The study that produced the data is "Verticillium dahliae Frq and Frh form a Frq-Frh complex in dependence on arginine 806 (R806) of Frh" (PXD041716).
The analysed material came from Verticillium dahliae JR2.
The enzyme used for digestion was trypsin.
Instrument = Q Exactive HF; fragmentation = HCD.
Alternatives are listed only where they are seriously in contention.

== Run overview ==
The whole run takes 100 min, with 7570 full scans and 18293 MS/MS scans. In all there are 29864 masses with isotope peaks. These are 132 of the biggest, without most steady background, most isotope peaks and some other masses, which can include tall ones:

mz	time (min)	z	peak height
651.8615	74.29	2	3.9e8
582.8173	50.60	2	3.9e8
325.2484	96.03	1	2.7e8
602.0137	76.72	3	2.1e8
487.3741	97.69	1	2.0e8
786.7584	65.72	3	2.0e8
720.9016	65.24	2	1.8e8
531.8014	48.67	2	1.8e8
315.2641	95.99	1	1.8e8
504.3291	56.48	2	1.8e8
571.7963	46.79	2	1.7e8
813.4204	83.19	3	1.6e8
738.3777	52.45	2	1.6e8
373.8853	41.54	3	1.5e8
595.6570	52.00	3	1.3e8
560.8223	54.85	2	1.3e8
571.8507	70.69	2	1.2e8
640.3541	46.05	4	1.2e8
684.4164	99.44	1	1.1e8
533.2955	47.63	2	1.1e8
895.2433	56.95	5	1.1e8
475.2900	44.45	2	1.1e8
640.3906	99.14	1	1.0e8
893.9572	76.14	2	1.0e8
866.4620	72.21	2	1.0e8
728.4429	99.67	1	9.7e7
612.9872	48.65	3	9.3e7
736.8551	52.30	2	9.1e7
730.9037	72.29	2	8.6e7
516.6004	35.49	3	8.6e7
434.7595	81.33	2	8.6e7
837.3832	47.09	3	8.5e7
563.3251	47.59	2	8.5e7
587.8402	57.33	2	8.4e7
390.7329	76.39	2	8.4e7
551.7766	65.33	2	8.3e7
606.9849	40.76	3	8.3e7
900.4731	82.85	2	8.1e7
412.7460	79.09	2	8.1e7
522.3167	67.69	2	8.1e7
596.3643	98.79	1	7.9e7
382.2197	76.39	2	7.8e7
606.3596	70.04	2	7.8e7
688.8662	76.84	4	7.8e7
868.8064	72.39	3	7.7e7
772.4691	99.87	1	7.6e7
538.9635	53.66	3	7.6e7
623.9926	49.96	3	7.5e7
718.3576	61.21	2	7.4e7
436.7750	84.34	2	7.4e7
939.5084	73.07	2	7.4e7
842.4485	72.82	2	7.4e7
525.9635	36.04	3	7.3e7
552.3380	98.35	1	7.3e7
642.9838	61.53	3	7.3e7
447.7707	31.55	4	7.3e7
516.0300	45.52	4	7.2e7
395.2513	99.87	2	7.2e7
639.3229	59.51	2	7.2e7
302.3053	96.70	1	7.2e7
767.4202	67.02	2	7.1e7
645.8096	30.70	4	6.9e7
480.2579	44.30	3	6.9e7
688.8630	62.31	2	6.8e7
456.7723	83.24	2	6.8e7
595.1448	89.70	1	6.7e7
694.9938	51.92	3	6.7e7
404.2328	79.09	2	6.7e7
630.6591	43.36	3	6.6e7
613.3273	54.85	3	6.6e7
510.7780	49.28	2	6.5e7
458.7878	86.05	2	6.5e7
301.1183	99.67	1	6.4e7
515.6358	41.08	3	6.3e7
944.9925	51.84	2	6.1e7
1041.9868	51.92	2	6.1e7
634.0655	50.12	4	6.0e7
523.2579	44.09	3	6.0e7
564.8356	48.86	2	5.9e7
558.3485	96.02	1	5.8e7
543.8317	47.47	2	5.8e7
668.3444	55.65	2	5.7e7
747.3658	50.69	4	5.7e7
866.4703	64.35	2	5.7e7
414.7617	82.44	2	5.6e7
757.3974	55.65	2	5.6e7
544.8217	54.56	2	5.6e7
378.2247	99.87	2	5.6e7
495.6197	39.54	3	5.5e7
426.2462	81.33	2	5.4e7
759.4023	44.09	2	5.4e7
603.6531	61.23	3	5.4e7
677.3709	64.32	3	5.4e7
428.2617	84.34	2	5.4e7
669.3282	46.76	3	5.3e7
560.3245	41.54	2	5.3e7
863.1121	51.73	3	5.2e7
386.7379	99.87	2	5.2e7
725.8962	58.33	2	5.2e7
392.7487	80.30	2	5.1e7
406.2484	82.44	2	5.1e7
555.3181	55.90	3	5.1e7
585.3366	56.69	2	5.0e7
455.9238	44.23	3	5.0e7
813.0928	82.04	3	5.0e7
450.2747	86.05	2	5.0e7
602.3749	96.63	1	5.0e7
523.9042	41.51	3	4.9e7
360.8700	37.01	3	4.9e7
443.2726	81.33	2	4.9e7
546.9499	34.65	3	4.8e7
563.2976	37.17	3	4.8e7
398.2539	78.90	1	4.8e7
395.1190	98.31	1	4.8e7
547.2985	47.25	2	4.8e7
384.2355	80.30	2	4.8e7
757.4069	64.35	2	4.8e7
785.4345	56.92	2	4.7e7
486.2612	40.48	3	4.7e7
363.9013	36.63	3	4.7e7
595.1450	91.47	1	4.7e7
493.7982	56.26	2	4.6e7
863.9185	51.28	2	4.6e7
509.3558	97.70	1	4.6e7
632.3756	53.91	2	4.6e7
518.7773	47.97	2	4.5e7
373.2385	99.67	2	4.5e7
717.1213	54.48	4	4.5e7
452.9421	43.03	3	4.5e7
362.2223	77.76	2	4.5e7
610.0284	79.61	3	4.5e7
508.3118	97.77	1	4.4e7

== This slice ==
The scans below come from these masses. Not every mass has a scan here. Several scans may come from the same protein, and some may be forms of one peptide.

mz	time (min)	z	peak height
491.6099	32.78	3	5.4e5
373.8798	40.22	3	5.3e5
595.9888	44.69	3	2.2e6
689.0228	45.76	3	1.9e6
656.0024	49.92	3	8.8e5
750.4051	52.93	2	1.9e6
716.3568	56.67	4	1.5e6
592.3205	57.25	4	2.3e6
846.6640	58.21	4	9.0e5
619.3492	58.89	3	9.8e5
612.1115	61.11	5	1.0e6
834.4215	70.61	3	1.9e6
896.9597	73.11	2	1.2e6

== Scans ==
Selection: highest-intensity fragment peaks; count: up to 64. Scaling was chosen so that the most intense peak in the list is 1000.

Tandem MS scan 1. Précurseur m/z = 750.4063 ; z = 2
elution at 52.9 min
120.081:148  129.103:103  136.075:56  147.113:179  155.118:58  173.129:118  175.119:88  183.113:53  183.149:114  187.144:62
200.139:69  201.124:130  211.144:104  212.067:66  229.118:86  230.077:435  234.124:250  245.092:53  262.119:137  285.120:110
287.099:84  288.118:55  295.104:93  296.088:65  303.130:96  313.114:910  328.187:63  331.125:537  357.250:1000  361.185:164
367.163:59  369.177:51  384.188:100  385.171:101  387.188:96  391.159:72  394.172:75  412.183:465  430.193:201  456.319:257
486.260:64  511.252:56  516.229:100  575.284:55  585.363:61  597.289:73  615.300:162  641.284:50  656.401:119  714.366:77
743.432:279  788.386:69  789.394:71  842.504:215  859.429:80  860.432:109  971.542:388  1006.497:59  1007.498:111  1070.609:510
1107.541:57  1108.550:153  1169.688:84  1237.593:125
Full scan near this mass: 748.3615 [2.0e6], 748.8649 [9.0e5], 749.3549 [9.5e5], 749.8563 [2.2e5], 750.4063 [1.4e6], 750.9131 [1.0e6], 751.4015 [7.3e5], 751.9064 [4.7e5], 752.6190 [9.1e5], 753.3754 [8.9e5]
Possible sequences: {"DNTVVEVSAEVPIK": 0.99}
Source protein: Beta-mannosidase B (VDGE_06180, A0A444RP83)
Matched peaks:
129.103 → y1-H2O
147.113 → y1
173.129 → internal TV-CO
183.113 → internal TV-H2O
183.149 → internal PI-CO
201.124 → internal TV
211.144 → internal PI
212.067 → b2-H2O
229.118 → internal VE
230.077 → b2
288.118 → internal SAE
303.130 → a3
313.114 → b3-H2O
328.187 → internal VVE
331.125 → b3
357.250 → y3
387.188 → internal EVSA
412.183 → b4-H2O
430.193 → b4
456.319 → y4
511.252 → b5-H2O
585.363 → y5
641.284 → b6-NH3
656.401 → y6
743.432 → y7
842.504 → y8
971.542 → y9
1070.609 → y10
1169.688 → y11

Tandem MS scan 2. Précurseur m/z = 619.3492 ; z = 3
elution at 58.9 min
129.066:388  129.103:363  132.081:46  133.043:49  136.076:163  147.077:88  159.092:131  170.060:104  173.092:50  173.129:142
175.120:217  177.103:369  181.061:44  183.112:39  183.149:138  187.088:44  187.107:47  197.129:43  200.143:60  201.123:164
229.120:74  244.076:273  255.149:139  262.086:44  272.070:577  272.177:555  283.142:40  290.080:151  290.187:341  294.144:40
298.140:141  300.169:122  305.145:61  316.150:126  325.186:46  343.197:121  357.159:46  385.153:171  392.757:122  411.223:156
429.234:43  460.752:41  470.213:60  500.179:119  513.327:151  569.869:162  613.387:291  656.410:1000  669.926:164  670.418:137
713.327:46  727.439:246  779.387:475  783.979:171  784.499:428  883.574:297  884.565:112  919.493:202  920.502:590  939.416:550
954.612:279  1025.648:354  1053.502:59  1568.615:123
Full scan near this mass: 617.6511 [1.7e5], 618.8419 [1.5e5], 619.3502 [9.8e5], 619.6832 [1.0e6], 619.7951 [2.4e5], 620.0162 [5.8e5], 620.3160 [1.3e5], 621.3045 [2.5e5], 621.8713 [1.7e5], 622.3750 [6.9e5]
Possible sequences: {"EC[Carbamidomethyl]LDLSIAAVKPGTLIR": 0.99}
Source protein: Methionine aminopeptidase (BJF96_g1149, A0A2J8E7B5)
Matched peaks:
133.043 → imm C(cam)
173.129 → internal LS-CO
175.120 → y1
183.112 → internal LS-H2O
201.123 → internal LS
229.120 → internal LD
262.086 → a2
272.070 → b2-H2O
290.080 → b2
298.140 → internal DLS-H2O
316.150 → internal DLS
343.197 → internal SIAA
385.153 → b3-H2O
392.757 → y7 2+
429.234 → internal LDLS
500.179 → b4-H2O
513.327 → y10 2+
569.869 → y11 2+
613.387 → y12 2+
656.410 → y6
669.926 → y13 2+
727.439 → y14 2+
783.979 → y15 2+
784.499 → y7
883.574 → y8
954.612 → y9
1025.648 → y10

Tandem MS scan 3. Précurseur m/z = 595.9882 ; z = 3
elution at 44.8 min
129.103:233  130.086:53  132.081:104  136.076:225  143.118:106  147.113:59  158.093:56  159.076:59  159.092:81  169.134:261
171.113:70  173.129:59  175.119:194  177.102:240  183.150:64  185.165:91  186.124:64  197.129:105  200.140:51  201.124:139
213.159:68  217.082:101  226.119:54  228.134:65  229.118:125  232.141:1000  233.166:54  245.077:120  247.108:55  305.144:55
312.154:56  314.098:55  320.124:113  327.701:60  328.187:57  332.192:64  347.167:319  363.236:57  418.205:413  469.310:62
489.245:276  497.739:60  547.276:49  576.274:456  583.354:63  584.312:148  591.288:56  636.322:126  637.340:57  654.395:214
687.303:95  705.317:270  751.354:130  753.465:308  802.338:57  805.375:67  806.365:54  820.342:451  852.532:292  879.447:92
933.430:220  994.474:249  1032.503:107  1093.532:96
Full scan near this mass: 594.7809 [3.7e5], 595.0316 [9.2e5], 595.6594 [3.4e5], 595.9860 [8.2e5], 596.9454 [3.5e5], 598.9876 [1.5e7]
Possible sequences: {"[Acetyl]-ARNVIPVDKDWQFR": 0.80, "something unlisted": 0.20}
Source protein: Beta-mannosidase B (VDGE_06180, A0A444RP83), if the peptide is right
Matched peaks:
158.093 → y1-NH3
159.092 → imm W
175.119 → y1
497.739 → y7 2+
547.276 → y8 2+
636.322 → y4
751.354 → y5
879.447 → y6
994.474 → y7
1093.532 → y8

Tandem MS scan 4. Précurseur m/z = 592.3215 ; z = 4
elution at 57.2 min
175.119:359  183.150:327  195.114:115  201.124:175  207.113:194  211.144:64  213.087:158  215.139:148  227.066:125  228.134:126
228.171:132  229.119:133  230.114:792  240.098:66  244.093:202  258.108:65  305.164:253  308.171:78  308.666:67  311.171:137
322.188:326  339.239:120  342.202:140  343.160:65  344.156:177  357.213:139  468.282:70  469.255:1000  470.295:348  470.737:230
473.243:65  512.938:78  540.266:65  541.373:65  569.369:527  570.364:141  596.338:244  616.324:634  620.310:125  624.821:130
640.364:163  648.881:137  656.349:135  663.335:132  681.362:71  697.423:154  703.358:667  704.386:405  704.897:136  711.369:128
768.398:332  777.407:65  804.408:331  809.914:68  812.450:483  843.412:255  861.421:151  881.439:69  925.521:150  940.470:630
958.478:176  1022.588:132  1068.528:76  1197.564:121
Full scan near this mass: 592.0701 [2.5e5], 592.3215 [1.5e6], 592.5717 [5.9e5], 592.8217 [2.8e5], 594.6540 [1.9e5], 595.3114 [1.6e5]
Possible sequences: {"KVELVQDPLKEQPGTSFFFR selected as M+1": 0.99}
Source protein: Beta-mannosidase B (VDGE_06180, A0A444RP83)
Matched peaks:
175.119 → y1
201.124 → internal VE-CO
211.144 → b2-NH3
213.087 → internal DP
228.134 → internal VQ
228.171 → b2
229.119 → internal VE
230.114 → internal EQ-CO
240.098 → internal EQ-H2O
244.093 → internal QD
258.108 → internal EQ
305.164 → y2-NH3
308.666 → y4 2+
322.188 → y2
339.239 → internal PLK
342.202 → internal VEL
343.160 → internal VQD
357.213 → b3
468.282 → internal PLKE
469.255 → y3
470.295 → b4
470.737 → y8-H2O 2+
541.373 → a5
569.369 → b5
596.338 → internal PLKEQ
616.324 → y4
640.364 → b11 2+
663.335 → y11-H2O 2+
697.423 → b6
703.358 → y5
704.386 → b12 2+
768.398 → y13-H2O 2+
777.407 → y13 2+
804.408 → y6
812.450 → b7
843.412 → y7-H2O
861.421 → y7
940.470 → y8-H2O
958.478 → y8
1022.588 → b9
1068.528 → y9-H2O
1197.564 → y10-H2O

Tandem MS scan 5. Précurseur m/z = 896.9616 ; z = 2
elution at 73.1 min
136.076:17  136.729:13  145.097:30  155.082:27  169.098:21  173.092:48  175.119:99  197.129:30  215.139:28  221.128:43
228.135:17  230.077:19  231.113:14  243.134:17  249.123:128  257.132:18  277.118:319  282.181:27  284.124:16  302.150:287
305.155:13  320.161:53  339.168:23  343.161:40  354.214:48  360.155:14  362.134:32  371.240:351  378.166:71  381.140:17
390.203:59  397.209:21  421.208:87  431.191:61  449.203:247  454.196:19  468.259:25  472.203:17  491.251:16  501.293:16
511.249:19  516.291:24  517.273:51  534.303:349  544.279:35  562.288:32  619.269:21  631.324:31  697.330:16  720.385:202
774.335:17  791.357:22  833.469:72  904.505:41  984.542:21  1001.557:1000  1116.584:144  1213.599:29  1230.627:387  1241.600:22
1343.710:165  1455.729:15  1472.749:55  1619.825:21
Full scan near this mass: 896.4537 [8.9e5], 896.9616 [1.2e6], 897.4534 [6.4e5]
Possible sequences: {"ATFEINDPALWYPVR selected as M+1": 0.99}
Source protein: Beta-mannosidase B (VDGE_06180, A0A444RP83)
Matched peaks:
136.076 → imm Y
145.097 → a2
155.082 → b2-H2O
169.098 → internal PA
173.092 → b2
175.119 → y1
197.129 → internal PV
215.139 → internal EI-CO
221.128 → internal TF-CO
228.135 → internal IN
230.077 → internal ND
231.113 → internal TF-H2O
243.134 → internal EI
249.123 → internal TF
277.118 → internal FE
282.181 → internal PAL
284.124 → internal DPA
302.150 → b3-H2O
320.161 → b3
343.161 → internal IND
354.214 → y3-NH3
360.155 → internal TFE-H2O
371.240 → y3
378.166 → internal TFE
390.203 → internal FEI
397.209 → internal DPAL
421.208 → a4
431.191 → b4-H2O
449.203 → b4
468.259 → internal PALW
472.203 → internal EIND
491.251 → internal TFEI
516.291 → y4-H2O
517.273 → y4-NH3
534.303 → y4
544.279 → b5-H2O
562.288 → b5
631.324 → internal PALWY
720.385 → y5
774.335 → b7-NH3
791.357 → b7
833.469 → y6
904.505 → y7
1001.557 → y8
1116.584 → y9
1213.599 → y10-NH3
1230.627 → y10
1343.710 → y11
1455.729 → y12-NH3
1472.749 → y12
1619.825 → y13

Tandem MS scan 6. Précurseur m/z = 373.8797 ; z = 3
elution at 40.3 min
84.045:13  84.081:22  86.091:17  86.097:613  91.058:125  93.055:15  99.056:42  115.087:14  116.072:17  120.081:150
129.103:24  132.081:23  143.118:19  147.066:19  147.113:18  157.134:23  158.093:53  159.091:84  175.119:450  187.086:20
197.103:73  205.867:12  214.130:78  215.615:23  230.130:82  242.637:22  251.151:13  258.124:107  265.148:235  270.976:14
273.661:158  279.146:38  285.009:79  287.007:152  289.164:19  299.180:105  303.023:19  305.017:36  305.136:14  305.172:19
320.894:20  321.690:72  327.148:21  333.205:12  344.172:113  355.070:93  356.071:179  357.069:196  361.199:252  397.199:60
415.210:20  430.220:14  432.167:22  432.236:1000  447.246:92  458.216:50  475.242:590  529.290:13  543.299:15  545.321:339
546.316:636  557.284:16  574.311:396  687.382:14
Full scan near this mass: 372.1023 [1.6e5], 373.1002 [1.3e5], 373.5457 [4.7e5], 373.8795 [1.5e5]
Possible sequences: {"GRFNVLAWR selected as M+1": 0.99}
Source protein: Peptidase M20 dimerisation domain-containing protein (BJF96_g6454, A0A2J8EVH5)
Matched peaks:
86.097 → imm L/I
99.056 → b2-NH3 2+
120.081 → imm F
158.093 → y1-NH3
159.091 → imm W
175.119 → y1
197.103 → b2-NH3
214.130 → b2
230.130 → internal AW-CO
258.124 → internal AW
279.146 → b5-NH3 2+
333.205 → a3
344.172 → b3-NH3
361.199 → b3
415.210 → y3-NH3
432.236 → y3
447.246 → a4
458.216 → b4-NH3
475.242 → b4
545.321 → y4
546.316 → a5
557.284 → b5-NH3
574.311 → b5

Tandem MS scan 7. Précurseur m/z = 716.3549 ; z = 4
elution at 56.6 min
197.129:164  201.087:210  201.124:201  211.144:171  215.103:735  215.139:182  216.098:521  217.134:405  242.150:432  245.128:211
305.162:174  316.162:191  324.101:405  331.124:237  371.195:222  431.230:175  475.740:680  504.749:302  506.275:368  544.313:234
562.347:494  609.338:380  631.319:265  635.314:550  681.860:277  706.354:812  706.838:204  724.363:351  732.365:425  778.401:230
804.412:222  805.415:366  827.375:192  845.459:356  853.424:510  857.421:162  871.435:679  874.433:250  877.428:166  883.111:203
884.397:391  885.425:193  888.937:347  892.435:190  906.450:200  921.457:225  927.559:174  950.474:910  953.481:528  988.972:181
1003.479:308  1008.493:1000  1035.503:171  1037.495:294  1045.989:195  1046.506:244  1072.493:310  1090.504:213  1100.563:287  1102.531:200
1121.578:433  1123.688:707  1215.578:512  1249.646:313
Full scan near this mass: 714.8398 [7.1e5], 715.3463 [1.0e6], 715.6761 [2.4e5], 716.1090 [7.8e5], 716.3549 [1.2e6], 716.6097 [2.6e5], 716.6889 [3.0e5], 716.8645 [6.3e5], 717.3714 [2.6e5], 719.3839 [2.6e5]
Possible sequences: {"VDVTDKLNAEGNNELQIHFDSAYLR selected as M+1": 0.60, "VDVTDKLN[Deamidated]AEGNNELQIHFDSAYLR": 0.35}
Source protein: Beta-mannosidase B (VDGE_06180, A0A444RP83)
Matched peaks under the best match:
215.103 → b2
371.195 → internal ELQ
504.749 → y8 2+
609.338 → y5
681.860 → y11 2+
706.354 → y6-H2O
724.363 → y6
853.424 → y7-H2O
871.435 → y7
883.111 → y23 3+
888.937 → y15 2+
921.457 → y24 3+
988.972 → y17 2+
1008.493 → y8
1037.495 → y18-NH3 2+
1045.989 → y18 2+
1102.531 → y19 2+
1121.578 → y9
1215.578 → y21-NH3 2+
1249.646 → y10

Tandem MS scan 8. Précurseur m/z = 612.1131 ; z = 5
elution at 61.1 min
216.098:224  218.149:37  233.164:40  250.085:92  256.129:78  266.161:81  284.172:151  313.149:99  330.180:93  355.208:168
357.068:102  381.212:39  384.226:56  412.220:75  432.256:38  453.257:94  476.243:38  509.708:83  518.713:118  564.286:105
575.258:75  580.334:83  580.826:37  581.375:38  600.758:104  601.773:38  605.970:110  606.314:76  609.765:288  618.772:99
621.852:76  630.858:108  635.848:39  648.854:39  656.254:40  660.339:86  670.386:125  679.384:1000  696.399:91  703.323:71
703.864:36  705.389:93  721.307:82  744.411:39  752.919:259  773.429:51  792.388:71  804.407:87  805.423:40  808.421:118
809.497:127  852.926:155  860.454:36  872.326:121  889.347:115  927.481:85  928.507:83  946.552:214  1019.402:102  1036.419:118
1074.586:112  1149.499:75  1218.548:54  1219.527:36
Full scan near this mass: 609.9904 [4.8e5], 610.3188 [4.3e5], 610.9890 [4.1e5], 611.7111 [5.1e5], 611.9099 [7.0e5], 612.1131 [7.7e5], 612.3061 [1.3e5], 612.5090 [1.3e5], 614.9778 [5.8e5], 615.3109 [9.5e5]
Possible sequences: {"QADKDDSEFLSVSQFPTNVHLDLIAHK selected as M+2": 0.98}
Source protein: Beta-mannosidase B (VDGE_06180, A0A444RP83)
Matched peaks:
216.098 → internal SQ
266.161 → y2-H2O
284.172 → y2
313.149 → internal PTN
355.208 → y3
412.220 → internal PTNV
453.257 → y12 3+
509.708 → b9-H2O 2+
518.713 → b9 2+
575.258 → b10 2+
580.334 → y10 2+
581.375 → y5
609.765 → b11-H2O 2+
618.772 → b11 2+
621.852 → y11-H2O 2+
630.858 → y11 2+
656.254 → b6-NH3
670.386 → y12-H2O 2+
679.384 → y12 2+
696.399 → y6
703.323 → b13-NH3 2+
744.411 → y13-NH3 2+
752.919 → y13 2+
808.421 → y14-NH3 2+
809.497 → y7
860.454 → y15 2+
872.326 → b8-NH3
889.347 → b8
946.552 → y8
1019.402 → b9-NH3
1036.419 → b9
1074.586 → y19-H2O 2+
1149.499 → b10
1218.548 → b11-H2O
1219.527 → b11-NH3

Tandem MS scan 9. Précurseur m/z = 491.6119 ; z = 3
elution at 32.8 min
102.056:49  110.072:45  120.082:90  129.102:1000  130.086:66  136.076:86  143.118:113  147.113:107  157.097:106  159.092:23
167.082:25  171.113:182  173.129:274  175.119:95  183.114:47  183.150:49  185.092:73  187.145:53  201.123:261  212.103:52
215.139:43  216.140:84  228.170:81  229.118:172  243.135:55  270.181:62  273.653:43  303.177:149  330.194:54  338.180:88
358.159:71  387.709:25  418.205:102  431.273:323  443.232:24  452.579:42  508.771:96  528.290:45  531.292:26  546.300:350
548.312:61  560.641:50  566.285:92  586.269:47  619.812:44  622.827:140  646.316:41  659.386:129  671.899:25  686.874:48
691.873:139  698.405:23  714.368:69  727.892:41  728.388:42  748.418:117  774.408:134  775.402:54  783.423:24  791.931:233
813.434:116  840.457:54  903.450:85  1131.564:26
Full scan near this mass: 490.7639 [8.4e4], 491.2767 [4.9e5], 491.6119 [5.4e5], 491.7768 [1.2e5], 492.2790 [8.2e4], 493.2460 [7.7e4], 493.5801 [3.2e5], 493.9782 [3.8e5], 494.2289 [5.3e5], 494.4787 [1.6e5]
Possible sequences: {"VKLDLEDLDGARK selected as M+1": 0.99}
Source protein: PCI domain-containing protein (VDGE_02329, A0A444RL32)
Matched peaks:
102.056 → imm E
129.102 → y1-H2O
130.086 → y1-NH3
147.113 → y1
216.140 → y4 2+
228.170 → b2
273.653 → y5 2+
330.194 → y6 2+
358.159 → internal DLE
387.709 → y7 2+
431.273 → y4
508.771 → y9 2+
528.290 → y5-H2O
546.300 → y5
566.285 → y10 2+
622.827 → y11 2+
659.386 → y6
686.874 → y12 2+
698.405 → b6
774.408 → y7
813.434 → b7
903.450 → y8
1131.564 → y10

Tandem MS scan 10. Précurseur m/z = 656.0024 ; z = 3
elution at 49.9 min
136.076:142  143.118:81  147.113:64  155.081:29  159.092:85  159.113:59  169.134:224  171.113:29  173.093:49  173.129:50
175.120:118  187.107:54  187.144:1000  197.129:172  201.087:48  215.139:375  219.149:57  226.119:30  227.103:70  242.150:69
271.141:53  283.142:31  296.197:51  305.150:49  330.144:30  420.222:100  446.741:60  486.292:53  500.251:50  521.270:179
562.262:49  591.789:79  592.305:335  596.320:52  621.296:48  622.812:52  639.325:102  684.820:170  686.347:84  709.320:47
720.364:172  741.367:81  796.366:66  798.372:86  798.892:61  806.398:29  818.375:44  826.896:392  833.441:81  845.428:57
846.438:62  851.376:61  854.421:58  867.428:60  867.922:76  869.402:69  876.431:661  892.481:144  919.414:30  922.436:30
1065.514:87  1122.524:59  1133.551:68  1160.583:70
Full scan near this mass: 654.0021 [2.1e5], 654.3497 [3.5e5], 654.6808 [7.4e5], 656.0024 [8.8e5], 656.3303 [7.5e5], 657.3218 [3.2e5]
Possible sequences: no confident match

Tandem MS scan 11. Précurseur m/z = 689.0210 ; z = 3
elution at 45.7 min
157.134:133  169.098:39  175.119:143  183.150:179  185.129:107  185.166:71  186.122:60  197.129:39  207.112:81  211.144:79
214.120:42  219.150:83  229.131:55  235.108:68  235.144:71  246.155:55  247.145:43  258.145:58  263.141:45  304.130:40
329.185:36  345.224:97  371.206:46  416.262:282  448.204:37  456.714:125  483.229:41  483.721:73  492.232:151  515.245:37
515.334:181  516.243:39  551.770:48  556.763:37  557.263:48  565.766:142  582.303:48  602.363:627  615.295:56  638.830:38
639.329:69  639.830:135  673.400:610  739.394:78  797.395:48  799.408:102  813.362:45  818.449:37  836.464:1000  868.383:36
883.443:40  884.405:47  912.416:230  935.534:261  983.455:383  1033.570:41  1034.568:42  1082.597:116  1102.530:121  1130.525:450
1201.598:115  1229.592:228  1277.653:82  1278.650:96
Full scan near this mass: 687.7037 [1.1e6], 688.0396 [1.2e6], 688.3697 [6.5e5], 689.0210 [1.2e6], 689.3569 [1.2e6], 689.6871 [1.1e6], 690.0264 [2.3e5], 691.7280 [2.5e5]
Possible sequences: {"VDRPNSQDAFVYASVAVAR": 0.99}
Source protein: PCI domain-containing protein (VDGE_02329, A0A444RL32)
Matched peaks:
175.119 → y1
207.112 → internal YA-CO
219.150 → internal FV-CO
229.131 → y2-NH3
235.108 → internal YA
235.144 → internal VY-CO
246.155 → y2
247.145 → internal FV
258.145 → internal ASV
263.141 → internal VY
329.185 → internal ASVA
345.224 → y3
371.206 → b3
416.262 → y4
448.204 → b8-NH3 2+
456.714 → b8 2+
483.229 → b9-H2O 2+
483.721 → b9-NH3 2+
492.232 → b9 2+
515.334 → y5
556.763 → b10-H2O 2+
557.263 → b10-H2O 2+ isotope
565.766 → b10 2+
582.303 → b5
602.363 → y6
615.295 → b11 2+
673.400 → y7
797.395 → b7
799.408 → y15 2+
818.449 → y8-H2O
836.464 → y8
912.416 → b8
935.534 → y9
983.455 → b9
1082.597 → y10
1102.530 → a10
1130.525 → b10
1201.598 → a11
1229.592 → b11

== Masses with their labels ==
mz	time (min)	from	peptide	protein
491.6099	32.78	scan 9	VKLDLEDLDGARK selected as M+1	PCI domain-containing protein (A0A444RL32)
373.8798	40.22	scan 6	GRFNVLAWR selected as M+1	Peptidase M20 dimerisation domain-containing protein (A0A2J8EVH5)
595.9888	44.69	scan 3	[Acetyl]-ARNVIPVDKDWQFR (uncertain)	Beta-mannosidase B (A0A444RP83), if the peptide is right
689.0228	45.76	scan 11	VDRPNSQDAFVYASVAVAR	PCI domain-containing protein (A0A444RL32)
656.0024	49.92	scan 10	unknown	-
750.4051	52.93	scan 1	DNTVVEVSAEVPIK	Beta-mannosidase B (A0A444RP83)
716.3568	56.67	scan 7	VDVTDKLNAEGNNELQIHFDSAYLR selected as M+1 (uncertain)	Beta-mannosidase B (A0A444RP83)
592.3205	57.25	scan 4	KVELVQDPLKEQPGTSFFFR selected as M+1	Beta-mannosidase B (A0A444RP83)
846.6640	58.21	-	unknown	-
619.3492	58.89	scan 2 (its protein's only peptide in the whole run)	EC[Carbamidomethyl]LDLSIAAVKPGTLIR	Methionine aminopeptidase (A0A2J8E7B5) (rests on one peptide)
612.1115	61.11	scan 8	QADKDDSEFLSVSQFPTNVHLDLIAHK selected as M+2	Beta-mannosidase B (A0A444RP83)
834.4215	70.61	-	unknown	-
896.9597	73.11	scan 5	ATFEINDPALWYPVR selected as M+1	Beta-mannosidase B (A0A444RP83)

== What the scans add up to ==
- Scans 1, 4, 5, 7 and 8: 5 peptides of Beta-mannosidase B (VDGE_06180, A0A444RP83). These scans cover residues 24-50, 121-145, 260-274, 305-324 and 799-812 of its 860 residues. Scan 3 may belong here too.
- Scans 9 and 11: 2 peptides of PCI domain-containing protein (VDGE_02329, A0A444RL32). These scans cover residues 126-157 of its 403 residues.